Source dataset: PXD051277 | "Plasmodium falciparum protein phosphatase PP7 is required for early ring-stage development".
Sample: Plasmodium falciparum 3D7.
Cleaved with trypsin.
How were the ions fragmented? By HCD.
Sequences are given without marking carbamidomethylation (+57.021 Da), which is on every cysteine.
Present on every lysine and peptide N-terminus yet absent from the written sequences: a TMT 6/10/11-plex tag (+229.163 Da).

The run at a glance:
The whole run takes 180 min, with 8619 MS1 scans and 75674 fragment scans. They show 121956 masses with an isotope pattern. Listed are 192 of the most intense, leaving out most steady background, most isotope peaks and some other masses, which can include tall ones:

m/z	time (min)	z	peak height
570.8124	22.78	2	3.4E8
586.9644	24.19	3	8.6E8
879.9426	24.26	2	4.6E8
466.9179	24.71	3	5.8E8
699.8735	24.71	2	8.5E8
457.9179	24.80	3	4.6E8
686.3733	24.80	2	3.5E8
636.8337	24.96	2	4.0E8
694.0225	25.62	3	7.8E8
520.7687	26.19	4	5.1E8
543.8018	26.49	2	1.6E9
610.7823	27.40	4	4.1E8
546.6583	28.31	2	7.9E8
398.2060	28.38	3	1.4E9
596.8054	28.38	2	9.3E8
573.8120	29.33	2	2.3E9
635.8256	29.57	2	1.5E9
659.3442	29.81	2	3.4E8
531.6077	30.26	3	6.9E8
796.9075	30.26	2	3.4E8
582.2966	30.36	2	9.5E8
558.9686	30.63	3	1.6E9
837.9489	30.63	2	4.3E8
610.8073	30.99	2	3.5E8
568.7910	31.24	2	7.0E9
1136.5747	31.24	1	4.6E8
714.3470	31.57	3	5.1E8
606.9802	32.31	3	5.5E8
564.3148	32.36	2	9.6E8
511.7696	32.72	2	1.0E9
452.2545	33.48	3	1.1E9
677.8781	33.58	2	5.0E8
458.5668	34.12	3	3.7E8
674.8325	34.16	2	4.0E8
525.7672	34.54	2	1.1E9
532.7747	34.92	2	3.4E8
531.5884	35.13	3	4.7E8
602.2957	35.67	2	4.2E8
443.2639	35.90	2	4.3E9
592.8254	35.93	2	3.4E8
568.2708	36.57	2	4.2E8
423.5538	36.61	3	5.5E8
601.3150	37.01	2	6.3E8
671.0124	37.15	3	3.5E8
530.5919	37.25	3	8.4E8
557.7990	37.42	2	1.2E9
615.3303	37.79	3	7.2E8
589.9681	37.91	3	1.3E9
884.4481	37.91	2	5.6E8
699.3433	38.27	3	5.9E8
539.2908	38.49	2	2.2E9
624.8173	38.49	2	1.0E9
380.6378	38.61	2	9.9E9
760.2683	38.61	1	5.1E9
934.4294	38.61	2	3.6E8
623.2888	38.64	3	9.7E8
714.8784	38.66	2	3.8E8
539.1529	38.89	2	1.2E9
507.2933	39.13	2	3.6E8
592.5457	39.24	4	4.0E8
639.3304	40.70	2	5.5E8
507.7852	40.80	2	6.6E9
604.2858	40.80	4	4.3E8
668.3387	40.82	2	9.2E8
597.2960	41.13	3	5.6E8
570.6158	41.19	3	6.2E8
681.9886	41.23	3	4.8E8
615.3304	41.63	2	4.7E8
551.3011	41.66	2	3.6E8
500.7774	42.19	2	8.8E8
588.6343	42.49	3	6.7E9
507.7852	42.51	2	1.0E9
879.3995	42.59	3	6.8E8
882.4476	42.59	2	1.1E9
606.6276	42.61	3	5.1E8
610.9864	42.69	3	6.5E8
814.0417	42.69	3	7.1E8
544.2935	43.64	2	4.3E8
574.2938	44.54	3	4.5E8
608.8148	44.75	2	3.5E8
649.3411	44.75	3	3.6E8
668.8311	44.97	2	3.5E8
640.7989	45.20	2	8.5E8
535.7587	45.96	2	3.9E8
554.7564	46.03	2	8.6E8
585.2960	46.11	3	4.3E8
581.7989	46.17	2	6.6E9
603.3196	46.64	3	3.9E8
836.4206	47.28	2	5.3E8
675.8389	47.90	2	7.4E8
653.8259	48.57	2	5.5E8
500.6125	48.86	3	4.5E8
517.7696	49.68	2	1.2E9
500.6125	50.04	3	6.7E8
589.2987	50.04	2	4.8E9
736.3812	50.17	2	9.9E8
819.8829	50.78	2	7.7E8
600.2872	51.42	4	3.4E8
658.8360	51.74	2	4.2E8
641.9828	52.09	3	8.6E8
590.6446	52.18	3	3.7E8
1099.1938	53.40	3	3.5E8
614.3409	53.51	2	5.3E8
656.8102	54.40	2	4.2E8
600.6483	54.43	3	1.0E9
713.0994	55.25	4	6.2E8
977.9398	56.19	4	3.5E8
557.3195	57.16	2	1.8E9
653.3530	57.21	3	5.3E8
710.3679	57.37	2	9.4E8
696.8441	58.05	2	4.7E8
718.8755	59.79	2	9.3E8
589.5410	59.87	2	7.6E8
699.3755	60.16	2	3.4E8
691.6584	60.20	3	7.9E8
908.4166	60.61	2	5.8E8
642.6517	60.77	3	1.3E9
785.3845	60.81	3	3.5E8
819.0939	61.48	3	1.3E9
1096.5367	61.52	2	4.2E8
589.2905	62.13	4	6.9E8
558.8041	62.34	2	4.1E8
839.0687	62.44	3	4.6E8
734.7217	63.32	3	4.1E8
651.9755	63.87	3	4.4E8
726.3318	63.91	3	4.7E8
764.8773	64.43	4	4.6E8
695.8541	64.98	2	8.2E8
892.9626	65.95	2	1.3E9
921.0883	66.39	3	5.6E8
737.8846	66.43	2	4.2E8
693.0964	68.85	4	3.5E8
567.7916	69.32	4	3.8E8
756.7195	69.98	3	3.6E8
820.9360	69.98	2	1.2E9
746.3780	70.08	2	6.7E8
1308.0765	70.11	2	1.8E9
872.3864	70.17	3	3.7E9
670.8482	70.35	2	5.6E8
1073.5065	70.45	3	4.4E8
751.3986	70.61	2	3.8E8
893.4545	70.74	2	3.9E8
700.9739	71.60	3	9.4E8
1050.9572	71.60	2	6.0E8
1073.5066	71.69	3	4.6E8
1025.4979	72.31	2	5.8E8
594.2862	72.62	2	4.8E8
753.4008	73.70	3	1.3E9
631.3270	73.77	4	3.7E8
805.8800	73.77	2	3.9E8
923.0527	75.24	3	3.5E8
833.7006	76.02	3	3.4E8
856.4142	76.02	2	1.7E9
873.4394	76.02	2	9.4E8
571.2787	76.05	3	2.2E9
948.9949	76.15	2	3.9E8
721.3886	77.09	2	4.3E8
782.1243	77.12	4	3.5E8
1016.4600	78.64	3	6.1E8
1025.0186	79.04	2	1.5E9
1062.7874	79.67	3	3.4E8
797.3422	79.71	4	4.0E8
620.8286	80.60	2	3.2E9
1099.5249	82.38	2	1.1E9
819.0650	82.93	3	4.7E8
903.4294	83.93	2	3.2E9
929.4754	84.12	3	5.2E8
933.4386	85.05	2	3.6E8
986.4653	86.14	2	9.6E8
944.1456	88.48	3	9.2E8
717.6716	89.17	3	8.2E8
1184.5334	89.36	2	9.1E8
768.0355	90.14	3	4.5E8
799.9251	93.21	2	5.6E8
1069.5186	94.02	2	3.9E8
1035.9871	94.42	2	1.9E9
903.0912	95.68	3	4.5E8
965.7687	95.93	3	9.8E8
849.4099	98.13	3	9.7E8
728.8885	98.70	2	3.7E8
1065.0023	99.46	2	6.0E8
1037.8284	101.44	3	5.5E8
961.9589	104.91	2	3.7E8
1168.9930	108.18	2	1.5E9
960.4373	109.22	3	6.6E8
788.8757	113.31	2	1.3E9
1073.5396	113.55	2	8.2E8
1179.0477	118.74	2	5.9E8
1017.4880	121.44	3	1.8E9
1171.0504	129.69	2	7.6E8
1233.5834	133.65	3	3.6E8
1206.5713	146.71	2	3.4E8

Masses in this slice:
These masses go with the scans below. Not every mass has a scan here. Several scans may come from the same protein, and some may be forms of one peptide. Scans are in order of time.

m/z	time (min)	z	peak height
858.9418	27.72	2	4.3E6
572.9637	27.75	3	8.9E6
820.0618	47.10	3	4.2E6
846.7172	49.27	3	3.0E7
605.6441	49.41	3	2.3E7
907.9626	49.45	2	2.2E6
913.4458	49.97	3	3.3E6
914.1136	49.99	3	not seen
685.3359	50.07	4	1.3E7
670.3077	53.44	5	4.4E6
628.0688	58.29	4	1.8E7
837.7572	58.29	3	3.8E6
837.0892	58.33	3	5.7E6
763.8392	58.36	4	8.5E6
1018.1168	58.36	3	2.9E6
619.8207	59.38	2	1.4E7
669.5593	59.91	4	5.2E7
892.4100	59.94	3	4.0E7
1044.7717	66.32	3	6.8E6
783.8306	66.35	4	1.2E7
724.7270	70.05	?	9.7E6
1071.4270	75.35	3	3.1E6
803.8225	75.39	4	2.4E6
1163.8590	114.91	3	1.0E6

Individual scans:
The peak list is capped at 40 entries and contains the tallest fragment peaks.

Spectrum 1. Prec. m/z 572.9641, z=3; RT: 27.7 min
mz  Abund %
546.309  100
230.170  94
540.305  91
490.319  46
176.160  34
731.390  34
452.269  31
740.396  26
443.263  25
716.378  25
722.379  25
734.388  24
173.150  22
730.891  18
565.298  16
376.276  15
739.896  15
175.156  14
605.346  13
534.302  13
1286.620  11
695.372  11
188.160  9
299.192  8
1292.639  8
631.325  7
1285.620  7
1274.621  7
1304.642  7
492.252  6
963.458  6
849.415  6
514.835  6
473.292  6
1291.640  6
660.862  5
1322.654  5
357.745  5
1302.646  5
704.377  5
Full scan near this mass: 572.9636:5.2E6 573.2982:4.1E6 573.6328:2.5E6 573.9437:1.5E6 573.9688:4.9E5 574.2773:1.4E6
Ions assigned: 376.276 is y1+ +K, 490.319 is y2+ +N, 605.346 is y3+ +D, 734.388 is y4+ +E, 849.415 is y5+ +D, 963.458 is y6+ +N, 660.862 is y7++ +K, 492.252 is b4++, 473.292 is y2-NH3+, 716.378 is y4-H2O+, 443.263 is b4-H3PO4++, 565.298 is b6-H3PO4++, 540.305 is parent-H3PO4+++, 230.170 is whole tag
Leading candidate: S(+79.97)KNDEDNK
Chance of being right: 99%

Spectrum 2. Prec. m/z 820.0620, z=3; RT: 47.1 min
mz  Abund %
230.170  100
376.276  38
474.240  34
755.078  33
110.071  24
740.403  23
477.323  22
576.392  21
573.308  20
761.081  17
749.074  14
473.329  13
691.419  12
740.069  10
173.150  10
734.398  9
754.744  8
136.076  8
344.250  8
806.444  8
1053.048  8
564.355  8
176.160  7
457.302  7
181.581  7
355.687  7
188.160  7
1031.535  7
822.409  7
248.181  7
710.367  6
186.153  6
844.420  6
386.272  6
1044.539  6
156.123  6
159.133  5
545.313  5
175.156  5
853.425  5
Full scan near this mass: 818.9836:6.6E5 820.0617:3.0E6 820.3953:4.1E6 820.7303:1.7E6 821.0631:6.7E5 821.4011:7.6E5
Ions assigned: 376.276 is y1+ +K, 477.323 is y2+ +T, 576.392 is y3+ +V, 691.419 is y4+ +D, 806.444 is y5+ +D, 386.272 is b1+ +R, 457.302 is b4-H3PO4++, 230.170 is whole tag
Leading candidate: RKTS(+79.97)TES(+79.97)EDDDVTK
Chance of being right: 45%
Alternatives: RKTS(+79.97)T(+79.97)ESEDDDVTK (confidence 25%); RKT(+79.97)STES(+79.97)EDDDVTK (confidence 20%); RKT(+79.97)ST(+79.97)ESEDDDVTK (confidence 10%)
The doubt is over which residue is modified.

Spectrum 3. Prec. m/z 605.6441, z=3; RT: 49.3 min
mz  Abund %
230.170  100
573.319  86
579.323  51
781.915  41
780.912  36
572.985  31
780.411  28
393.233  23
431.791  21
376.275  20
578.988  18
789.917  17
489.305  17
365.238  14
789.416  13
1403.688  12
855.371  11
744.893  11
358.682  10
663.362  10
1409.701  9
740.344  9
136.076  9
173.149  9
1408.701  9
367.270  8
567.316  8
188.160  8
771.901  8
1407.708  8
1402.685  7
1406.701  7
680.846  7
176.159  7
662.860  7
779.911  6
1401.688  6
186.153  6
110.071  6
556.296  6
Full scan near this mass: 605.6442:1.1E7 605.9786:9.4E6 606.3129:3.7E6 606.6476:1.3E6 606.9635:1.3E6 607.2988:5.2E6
Ions assigned: 376.275 is y1+ +K, 367.270 is y2++ +K, 431.791 is y3++ +E, 489.305 is y4++ +D, 393.233 is b1+ +Y, 556.296 is b2+ +Y, 662.860 is y7-H3PO4++, 740.344 is b4-H3PO4+, 855.371 is b5-H3PO4+, 365.238 is a1+, 572.985 is parent-H3PO4+++, 136.076 is imm Y, 230.170 is whole tag, 663.362 is y7-H3PO4++ 13C
Leading candidate: YYS(+79.97)DDEKK
Chance of being right: 99%

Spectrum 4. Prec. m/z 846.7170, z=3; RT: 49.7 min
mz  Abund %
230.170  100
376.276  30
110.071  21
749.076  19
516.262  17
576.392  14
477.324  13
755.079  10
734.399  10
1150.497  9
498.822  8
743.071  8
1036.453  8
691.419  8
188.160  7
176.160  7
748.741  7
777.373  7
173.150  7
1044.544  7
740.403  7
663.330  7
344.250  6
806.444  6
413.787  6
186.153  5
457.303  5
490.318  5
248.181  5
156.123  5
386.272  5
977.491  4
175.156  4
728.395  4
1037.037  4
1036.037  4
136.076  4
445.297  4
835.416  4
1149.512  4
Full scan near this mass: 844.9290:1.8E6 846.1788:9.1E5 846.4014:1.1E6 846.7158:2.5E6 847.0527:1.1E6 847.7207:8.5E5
Ions assigned: 376.276 is y1+ +K, 477.324 is y2+ +T, 576.392 is y3+ +V, 691.419 is y4+ +D, 806.444 is y5+ +D, 386.272 is b1+ +R, 413.787 is b3-H3PO4++, 457.303 is b4-H3PO4++, 230.170 is whole tag
Leading candidate: RKT(+79.97)ST(+79.97)ES(+79.97)EDDDVTK
Chance of being right: 75%
Alternatives: RKTS(+79.97)T(+79.97)ES(+79.97)EDDDVTK (confidence 10%); RKT(+79.97)S(+79.97)TES(+79.97)EDDDVTK (confidence 5%); RKT(+79.97)S(+79.97)T(+79.97)ESEDDDVTK (confidence 5%)
The doubt is over which residue is modified.

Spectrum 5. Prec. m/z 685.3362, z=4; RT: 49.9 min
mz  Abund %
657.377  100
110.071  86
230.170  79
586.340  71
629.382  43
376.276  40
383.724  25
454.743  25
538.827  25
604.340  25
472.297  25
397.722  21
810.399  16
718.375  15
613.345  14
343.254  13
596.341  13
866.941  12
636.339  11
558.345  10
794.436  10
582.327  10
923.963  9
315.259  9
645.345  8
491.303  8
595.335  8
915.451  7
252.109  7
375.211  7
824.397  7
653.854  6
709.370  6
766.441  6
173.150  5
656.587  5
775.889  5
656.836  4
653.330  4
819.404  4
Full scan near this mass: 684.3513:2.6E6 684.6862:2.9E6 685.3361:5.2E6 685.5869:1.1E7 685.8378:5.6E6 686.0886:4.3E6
Ions assigned: 376.276 is y1+ +K, 491.303 is y2+ +D, 538.827 is y5++ +NKN, 596.341 is y6++ +D, 653.854 is y7++ +D, 718.375 is y8++ +E, 775.889 is y9++ +D, 343.254 is b1+ +I, 472.297 is b2+ +E, 586.340 is b3+ +N, 657.377 is b4+ +A, 794.436 is b5+ +H, 397.722 is b5++, 454.743 is b6++ +N, 645.345 is y7-NH3++, 709.370 is y8-H2O++, 810.399 is y10-H3PO4++, 866.941 is y11-H3PO4++, 923.963 is y12-H3PO4++, 315.259 is a1+, 558.345 is a3+, 629.382 is a4+, 766.441 is a5+, 252.109 is int(HN), 110.071 is imm H, 230.170 is whole tag
Leading candidate: IENAHNLS(+79.97)DEDDNKNDK
Chance of being right: 99%

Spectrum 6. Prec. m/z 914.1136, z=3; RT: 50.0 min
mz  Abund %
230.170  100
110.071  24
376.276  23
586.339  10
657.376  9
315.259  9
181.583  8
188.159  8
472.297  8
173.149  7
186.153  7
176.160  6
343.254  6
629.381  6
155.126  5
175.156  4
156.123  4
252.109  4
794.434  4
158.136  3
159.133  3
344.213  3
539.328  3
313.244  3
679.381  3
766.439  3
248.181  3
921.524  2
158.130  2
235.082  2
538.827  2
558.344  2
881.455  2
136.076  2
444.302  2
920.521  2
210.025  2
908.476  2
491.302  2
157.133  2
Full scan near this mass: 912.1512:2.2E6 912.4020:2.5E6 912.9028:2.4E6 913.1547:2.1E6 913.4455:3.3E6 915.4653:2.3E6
Ions assigned: 376.276 is y1+ +K, 491.302 is y2+ +D, 538.827 is y5++ +NKN, 343.254 is b1+ +I, 472.297 is b2+ +E, 586.339 is b3+ +N, 657.376 is b4+ +A, 794.434 is b5+ +H, 908.476 is b6+ +N, 315.259 is a1+, 444.302 is a2+, 558.344 is a3+, 629.381 is a4+, 766.439 is a5+, 110.071 is imm H, 230.170 is whole tag, 539.328 is y5++ 13C
Leading candidate: IENAHNLS(+79.97)DEDDNKNDK at M+2
Chance of being right: 99%

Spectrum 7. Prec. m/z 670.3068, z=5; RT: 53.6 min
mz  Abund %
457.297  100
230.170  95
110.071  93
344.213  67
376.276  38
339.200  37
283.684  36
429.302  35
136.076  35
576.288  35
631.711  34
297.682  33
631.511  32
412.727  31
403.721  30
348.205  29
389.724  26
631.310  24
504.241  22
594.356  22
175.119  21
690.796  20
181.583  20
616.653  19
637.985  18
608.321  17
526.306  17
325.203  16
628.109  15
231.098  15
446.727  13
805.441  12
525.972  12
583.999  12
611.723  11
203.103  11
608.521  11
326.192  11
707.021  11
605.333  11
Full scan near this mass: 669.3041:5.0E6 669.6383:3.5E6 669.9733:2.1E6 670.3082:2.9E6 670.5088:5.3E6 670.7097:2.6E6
Ions assigned: 175.119 is y1+ +R, 576.288 is y4+ +THY, 344.213 is b1+ +N, 457.297 is b2+ +I, 594.356 is b3+ +H, 297.682 is b3++, 339.200 is b4-H3PO4++, 403.721 is b5-H3PO4++, 429.302 is a2+, 110.071 is imm H, 136.076 is imm Y, 230.170 is whole tag
Leading candidate: NIHT(+79.97)EIQS(+79.97)CS(+79.97)DTSKKDTHYR
Chance of being right: 5%
Alternatives: NIHTEIQS(+79.97)CS(+79.97)DTS(+79.97)KKDTHYR (confidence 5%); NIHTEIQS(+79.97)CS(+79.97)DT(+79.97)SKKDTHYR (confidence 5%); NIHTEIQS(+79.97)CSDT(+79.97)S(+79.97)KKDTHYR (confidence 5%)
The doubt is over which residue is modified.

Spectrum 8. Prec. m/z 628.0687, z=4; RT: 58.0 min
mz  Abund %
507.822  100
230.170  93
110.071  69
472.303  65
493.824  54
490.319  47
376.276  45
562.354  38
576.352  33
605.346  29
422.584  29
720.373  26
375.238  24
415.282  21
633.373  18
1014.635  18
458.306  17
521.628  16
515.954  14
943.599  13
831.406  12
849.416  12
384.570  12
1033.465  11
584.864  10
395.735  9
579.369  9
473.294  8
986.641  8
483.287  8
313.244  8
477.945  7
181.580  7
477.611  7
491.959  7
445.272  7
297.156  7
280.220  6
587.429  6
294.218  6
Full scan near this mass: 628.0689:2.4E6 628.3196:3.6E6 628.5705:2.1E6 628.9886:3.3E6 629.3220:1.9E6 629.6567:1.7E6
Ions assigned: 376.276 is y1+ +K, 490.319 is y2+ +N, 605.346 is y3+ +D, 720.373 is y4+ +D, 849.416 is y5+ +E, 587.429 is b1+ +K, 294.218 is b1++, 415.282 is b3++ +IE, 943.599 is b4+ +N, 472.303 is b4++, 1014.635 is b5+ +A, 507.822 is b5++, 576.352 is b6++ +H, 384.570 is b6+++, 633.373 is b7++ +N, 422.584 is b7+++, 473.294 is y2-NH3+, 831.406 is y5-H2O+, 1033.465 is y7-H3PO4+, 986.641 is a5+, 110.071 is imm H, 230.170 is whole tag
Leading candidate: KIENAHNLS(+79.97)DEDDNK
Chance of being right: 99%

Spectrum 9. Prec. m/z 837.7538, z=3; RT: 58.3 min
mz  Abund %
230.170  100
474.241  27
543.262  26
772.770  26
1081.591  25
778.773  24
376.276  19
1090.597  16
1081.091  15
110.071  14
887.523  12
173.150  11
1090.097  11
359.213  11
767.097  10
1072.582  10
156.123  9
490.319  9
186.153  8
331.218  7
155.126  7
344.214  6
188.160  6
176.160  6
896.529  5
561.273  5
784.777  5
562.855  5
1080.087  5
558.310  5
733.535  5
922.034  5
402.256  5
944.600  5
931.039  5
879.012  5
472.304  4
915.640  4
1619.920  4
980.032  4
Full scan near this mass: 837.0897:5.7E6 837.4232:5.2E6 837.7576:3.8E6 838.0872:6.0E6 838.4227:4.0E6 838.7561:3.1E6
Ions assigned: 376.276 is y1+ +K, 490.319 is y2+ +N, 472.304 is b4++, 110.071 is imm H, 230.170 is whole tag
Leading candidate: KIENAHN(+0.98)LS(+79.97)DEDDNK at M+1
Chance of being right: 30%
Alternatives: EKDISNY(+79.97)ANGGMSNNK at M+2 (confidence 20%); KIENAHNLS(+79.97)DEDDNK at M+2 (confidence 15%)

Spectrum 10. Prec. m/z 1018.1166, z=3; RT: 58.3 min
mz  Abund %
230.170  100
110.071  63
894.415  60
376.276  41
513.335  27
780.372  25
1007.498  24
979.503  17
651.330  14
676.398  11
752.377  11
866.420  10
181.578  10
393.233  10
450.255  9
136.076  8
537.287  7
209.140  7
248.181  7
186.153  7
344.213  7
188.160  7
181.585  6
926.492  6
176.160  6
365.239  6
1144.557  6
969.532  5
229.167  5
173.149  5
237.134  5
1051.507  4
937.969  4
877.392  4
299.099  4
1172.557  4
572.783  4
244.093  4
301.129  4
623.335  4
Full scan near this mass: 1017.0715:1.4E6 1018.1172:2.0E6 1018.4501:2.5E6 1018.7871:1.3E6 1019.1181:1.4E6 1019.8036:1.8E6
Ions assigned: 376.276 is y1+ +K, 513.335 is y2+ +H, 676.398 is y3+ +Y, 926.492 is y5+ +SY, 393.233 is b1+ +Y, 450.255 is b2+ +G, 537.287 is b3+ +S, 651.330 is b4+ +N, 780.372 is b5+ +E, 894.415 is b6+ +N, 1007.498 is b7+ +L, 1144.557 is b8+ +H, 572.783 is b8++, 877.392 is b6-NH3+, 365.239 is a1+, 623.335 is a4+, 752.377 is a5+, 866.420 is a6+, 979.503 is a7+, 209.140 is int(HV-CO), 237.134 is int(HV), 244.093 is int(NE), 301.129 is int(YH), 110.071 is imm H, 136.076 is imm Y, 230.170 is whole tag
Leading candidate: YGSNENLHVNS(+79.97)DEENDSYYHK
Chance of being right: 95%

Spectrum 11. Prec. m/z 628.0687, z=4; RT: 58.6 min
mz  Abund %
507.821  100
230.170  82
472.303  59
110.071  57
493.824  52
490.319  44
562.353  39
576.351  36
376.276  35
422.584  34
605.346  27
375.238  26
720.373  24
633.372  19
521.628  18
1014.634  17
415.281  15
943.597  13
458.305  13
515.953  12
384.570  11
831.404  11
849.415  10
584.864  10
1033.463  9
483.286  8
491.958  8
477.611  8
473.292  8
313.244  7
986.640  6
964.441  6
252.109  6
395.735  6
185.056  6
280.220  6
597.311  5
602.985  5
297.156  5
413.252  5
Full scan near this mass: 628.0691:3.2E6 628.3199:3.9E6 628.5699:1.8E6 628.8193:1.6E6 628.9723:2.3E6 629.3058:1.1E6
Same precursor as scan 8. The peaks in common include scan 8's b6+++, b7++, b7+++, y1+, y2+, y3+, y4+ and y5+.
Ions assigned: 376.276 is y1+ +K, 490.319 is y2+ +N, 605.346 is y3+ +D, 720.373 is y4+ +D, 849.415 is y5+ +E, 964.441 is y6+ +D, 415.281 is b3++ +KIE, 943.597 is b4+ +N, 472.303 is b4++, 1014.634 is b5+ +A, 507.821 is b5++, 576.351 is b6++ +H, 384.570 is b6+++, 633.372 is b7++ +N, 422.584 is b7+++, 473.292 is y2-NH3+, 831.404 is y5-H2O+, 1033.463 is y7-H3PO4+, 986.640 is a5+, 252.109 is int(HN), 110.071 is imm H, 230.170 is whole tag
Leading candidate: KIENAHNLS(+79.97)DEDDNK
Chance of being right: 99%

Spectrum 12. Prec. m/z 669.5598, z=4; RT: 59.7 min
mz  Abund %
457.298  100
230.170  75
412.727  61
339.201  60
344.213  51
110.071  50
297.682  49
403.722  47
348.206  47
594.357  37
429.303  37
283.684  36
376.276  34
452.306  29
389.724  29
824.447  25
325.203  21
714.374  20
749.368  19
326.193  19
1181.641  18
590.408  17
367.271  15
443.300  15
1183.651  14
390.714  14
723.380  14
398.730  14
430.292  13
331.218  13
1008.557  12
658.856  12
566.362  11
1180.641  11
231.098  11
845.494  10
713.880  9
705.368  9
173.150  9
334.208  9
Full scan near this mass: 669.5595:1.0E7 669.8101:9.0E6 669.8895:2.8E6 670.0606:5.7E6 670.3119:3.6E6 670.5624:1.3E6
Ions assigned: 376.276 is y1+ +K, 367.271 is y2++ +K, 344.213 is b1+ +N, 457.298 is b2+ +I, 594.357 is b3+ +H, 297.682 is b3++, 348.206 is b4++ +T, 824.447 is b5+ +E, 412.727 is b5++, 452.306 is y4-H3PO4++, 339.201 is b4-H2O++, 403.722 is b5-H2O++, 429.303 is a2+, 566.362 is a3+, 231.098 is int(TE), 110.071 is imm H, 230.170 is whole tag
Leading candidate: NIHTEIQS(+79.97)CS(+79.97)DTS(+79.97)KK
Chance of being right: 55%
Alternatives: NIHTEIQS(+79.97)CS(+79.97)DT(+79.97)SKK (confidence 30%)
The doubt is over which residue is modified.

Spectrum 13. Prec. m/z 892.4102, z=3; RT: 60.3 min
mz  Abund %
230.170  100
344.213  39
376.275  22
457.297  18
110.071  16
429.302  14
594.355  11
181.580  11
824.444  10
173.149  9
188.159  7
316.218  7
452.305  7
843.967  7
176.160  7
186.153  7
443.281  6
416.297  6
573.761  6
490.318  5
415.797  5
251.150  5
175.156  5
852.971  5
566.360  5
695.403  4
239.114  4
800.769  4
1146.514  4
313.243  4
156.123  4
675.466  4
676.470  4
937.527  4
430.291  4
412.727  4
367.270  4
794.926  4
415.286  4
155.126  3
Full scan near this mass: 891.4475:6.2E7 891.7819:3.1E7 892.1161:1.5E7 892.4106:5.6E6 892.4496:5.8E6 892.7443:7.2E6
Ions assigned: 376.275 is y1+ +K, 367.270 is y2++ +K, 344.213 is b1+ +N, 457.297 is b2+ +I, 594.355 is b3+ +H, 695.403 is b4+ +T, 824.444 is b5+ +E, 412.727 is b5++, 937.527 is b6+ +I, 452.305 is y4-H3PO4++, 316.218 is a1+, 429.302 is a2+, 566.360 is a3+, 239.114 is int(HT), 251.150 is int(IH), 110.071 is imm H, 230.170 is whole tag
Leading candidate: NIHTEIQS(+79.97)CS(+79.97)DTS(+79.97)KK
Chance of being right: 45%
Alternatives: NIHTEIQS(+79.97)CS(+79.97)DT(+79.97)SKK (confidence 40%)
The doubt is over which residue is modified.

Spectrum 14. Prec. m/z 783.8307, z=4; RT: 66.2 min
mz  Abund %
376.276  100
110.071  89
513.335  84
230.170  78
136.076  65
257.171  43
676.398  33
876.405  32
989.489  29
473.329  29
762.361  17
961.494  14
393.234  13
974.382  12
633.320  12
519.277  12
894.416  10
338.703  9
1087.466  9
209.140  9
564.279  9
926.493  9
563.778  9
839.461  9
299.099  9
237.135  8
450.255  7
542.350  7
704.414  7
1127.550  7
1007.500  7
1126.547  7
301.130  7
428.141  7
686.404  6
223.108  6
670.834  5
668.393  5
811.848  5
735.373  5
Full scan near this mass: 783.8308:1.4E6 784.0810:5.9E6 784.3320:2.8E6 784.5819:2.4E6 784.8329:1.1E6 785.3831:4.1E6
Against scan 10, the neutral mass is about 79.97 Da heavier. Shared peaks include that scan's b1+, b2+, y1+, y2+, y3+ and y5+. Shifted by that mass: that scan's b6+ to 974.382, b7+ to 1087.466.
Ions assigned: 376.276 is y1+ +K, 513.335 is y2+ +H, 257.171 is y2++, 676.398 is y3+ +Y, 338.703 is y3++, 839.461 is y4+ +Y, 926.493 is y5+ +S, 393.234 is b1+ +Y, 450.255 is b2+ +G, 974.382 is b6+, 1087.466 is b7+ +L, 519.277 is b3-H3PO4+, 633.320 is b4-H3PO4+, 762.361 is b5-H3PO4+, 876.405 is b6-H3PO4+, 989.489 is b7-H3PO4+, 1126.547 is b8-H3PO4+, 563.778 is b8-H3PO4++, 209.140 is int(HV-CO), 237.135 is int(HV), 301.130 is int(YH), 110.071 is imm H, 136.076 is imm Y, 230.170 is whole tag, 564.279 is b8-H3PO4++ 13C, 1127.550 is b8-H3PO4+ 13C
Leading candidate: YGS(+79.97)NENLHVNS(+79.97)DEENDSYYHK
Chance of being right: 95%

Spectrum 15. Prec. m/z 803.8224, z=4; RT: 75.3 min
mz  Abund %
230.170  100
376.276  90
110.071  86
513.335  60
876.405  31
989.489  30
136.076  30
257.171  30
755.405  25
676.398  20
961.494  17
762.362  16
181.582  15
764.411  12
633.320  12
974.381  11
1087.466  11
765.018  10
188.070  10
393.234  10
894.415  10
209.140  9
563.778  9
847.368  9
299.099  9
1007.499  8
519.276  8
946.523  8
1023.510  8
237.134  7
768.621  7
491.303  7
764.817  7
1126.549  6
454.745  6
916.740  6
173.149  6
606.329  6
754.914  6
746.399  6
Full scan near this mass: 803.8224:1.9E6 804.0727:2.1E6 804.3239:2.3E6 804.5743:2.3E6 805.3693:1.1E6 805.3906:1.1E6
Against scan 14, this peptide measures about 79.97 Da heavier. Shared peaks include scan 14's b1+, b6+, b7+, y1+, y2+, y2++ and y3+.
Ions assigned: 376.276 is y1+ +K, 513.335 is y2+ +H, 257.171 is y2++, 676.398 is y3+ +Y, 393.234 is b1+ +Y, 974.381 is b6+, 1087.466 is b7+ +L, 454.745 is y5-H3PO4++, 1023.510 is y6-H3PO4+, 519.276 is b3-H3PO4+, 633.320 is b4-H3PO4+, 762.362 is b5-H3PO4+, 876.405 is b6-H3PO4+, 989.489 is b7-H3PO4+, 1126.549 is b8-H3PO4+, 563.778 is b8-H3PO4++, 209.140 is int(HV-CO), 237.134 is int(HV), 110.071 is imm H, 136.076 is imm Y, 230.170 is whole tag
Leading candidate: YGS(+79.97)NENLHVNS(+79.97)DEENDS(+79.97)YYHK
Chance of being right: 95%

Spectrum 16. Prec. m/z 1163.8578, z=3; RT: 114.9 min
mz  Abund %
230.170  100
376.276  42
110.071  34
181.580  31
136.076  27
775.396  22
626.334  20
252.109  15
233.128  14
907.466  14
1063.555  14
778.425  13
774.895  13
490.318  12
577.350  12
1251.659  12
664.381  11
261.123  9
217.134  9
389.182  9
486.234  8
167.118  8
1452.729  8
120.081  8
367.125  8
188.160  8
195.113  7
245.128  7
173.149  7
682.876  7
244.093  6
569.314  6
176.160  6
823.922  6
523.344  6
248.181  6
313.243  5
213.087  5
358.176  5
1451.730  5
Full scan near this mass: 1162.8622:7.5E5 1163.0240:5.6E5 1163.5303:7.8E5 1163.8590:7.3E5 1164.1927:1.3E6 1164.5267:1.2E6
Ions assigned: 376.276 is y1+ +K, 569.314 is b6++, 1251.659 is b7+ +N, 626.334 is b7++, 682.876 is b8++ +L, 110.071 is imm H, 136.076 is imm Y, 230.170 is whole tag
Leading candidate: KYGSNENLHVNS(+79.97)DEENDS(+79.97)YYHK
Chance of being right: 15%
Alternatives: KYGSNENLHVNSDEENDS(+79.97)Y(+79.97)YHK (confidence 10%); KYGSNENLHVNSDEENDS(+79.97)YY(+79.97)HK (confidence 10%); KYGSNENLHVNSDEENDSY(+79.97)Y(+79.97)HK (confidence 10%)
The doubt is over which residue is modified.

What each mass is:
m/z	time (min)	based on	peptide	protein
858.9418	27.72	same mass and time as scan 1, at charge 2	S(+79.97)KNDEDNK	Uncharacterized protein (Q8I3Q2)
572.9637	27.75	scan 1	S(+79.97)KNDEDNK	Uncharacterized protein (Q8I3Q2)
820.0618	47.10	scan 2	RKTS(+79.97)TES(+79.97)EDDDVTK (site uncertain)	Uncharacterized protein (Q8I3Q2)
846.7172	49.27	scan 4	RKT(+79.97)ST(+79.97)ES(+79.97)EDDDVTK (site uncertain)	Uncharacterized protein (Q8I3Q2)
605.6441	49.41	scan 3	YYS(+79.97)DDEKK	Uncharacterized protein (Q8I3Q2)
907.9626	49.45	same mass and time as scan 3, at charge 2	YYS(+79.97)DDEKK	Uncharacterized protein (Q8I3Q2)
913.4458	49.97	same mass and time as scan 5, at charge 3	IENAHNLS(+79.97)DEDDNKNDK	Uncharacterized protein (Q8I3Q2)
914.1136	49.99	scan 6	IENAHNLS(+79.97)DEDDNKNDK at M+2	Uncharacterized protein (Q8I3Q2)
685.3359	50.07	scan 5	IENAHNLS(+79.97)DEDDNKNDK	Uncharacterized protein (Q8I3Q2)
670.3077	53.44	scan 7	NIHT(+79.97)EIQS(+79.97)CS(+79.97)DTSKKDTHYR (only a guess)	Uncharacterized protein (Q8I3Q2), if the peptide is right
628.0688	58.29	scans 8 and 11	KIENAHNLS(+79.97)DEDDNK	Uncharacterized protein (Q8I3Q2)
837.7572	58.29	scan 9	KIENAHN(+0.98)LS(+79.97)DEDDNK at M+1 (only a guess)	Uncharacterized protein (Q8I3Q2), if the peptide is right
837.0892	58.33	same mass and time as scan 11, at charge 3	KIENAHNLS(+79.97)DEDDNK	Uncharacterized protein (Q8I3Q2)
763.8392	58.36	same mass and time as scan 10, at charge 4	YGSNENLHVNS(+79.97)DEENDSYYHK	Uncharacterized protein (Q8I3Q2)
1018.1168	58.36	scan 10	YGSNENLHVNS(+79.97)DEENDSYYHK	Uncharacterized protein (Q8I3Q2)
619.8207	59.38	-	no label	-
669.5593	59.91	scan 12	NIHTEIQS(+79.97)CS(+79.97)DTS(+79.97)KK (site uncertain)	Uncharacterized protein (Q8I3Q2)
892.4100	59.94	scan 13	NIHTEIQS(+79.97)CS(+79.97)DTS(+79.97)KK (site uncertain)	Uncharacterized protein (Q8I3Q2)
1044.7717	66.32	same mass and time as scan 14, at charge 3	YGS(+79.97)NENLHVNS(+79.97)DEENDSYYHK	Uncharacterized protein (Q8I3Q2)
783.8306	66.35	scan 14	YGS(+79.97)NENLHVNS(+79.97)DEENDSYYHK	Uncharacterized protein (Q8I3Q2)
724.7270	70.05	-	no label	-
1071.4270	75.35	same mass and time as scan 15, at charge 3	YGS(+79.97)NENLHVNS(+79.97)DEENDS(+79.97)YYHK	Uncharacterized protein (Q8I3Q2)
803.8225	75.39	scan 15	YGS(+79.97)NENLHVNS(+79.97)DEENDS(+79.97)YYHK	Uncharacterized protein (Q8I3Q2)
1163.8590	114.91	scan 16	KYGSNENLHVNS(+79.97)DEENDS(+79.97)YYHK (only a guess)	Uncharacterized protein (Q8I3Q2), if the peptide is right

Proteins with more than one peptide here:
- Scans 1, 2, 3, 4, 5, 6, 8, 10, 11, 12, 13, 14 and 15: 7 peptides of Uncharacterized protein (PF3D7_0521000, Q8I3Q2). These scans cover residues 75-88, 162-169, 196-213, 241-255, 262-282 and 292-299 of its 518 residues. Scans 7, 9 and 16 may belong here too.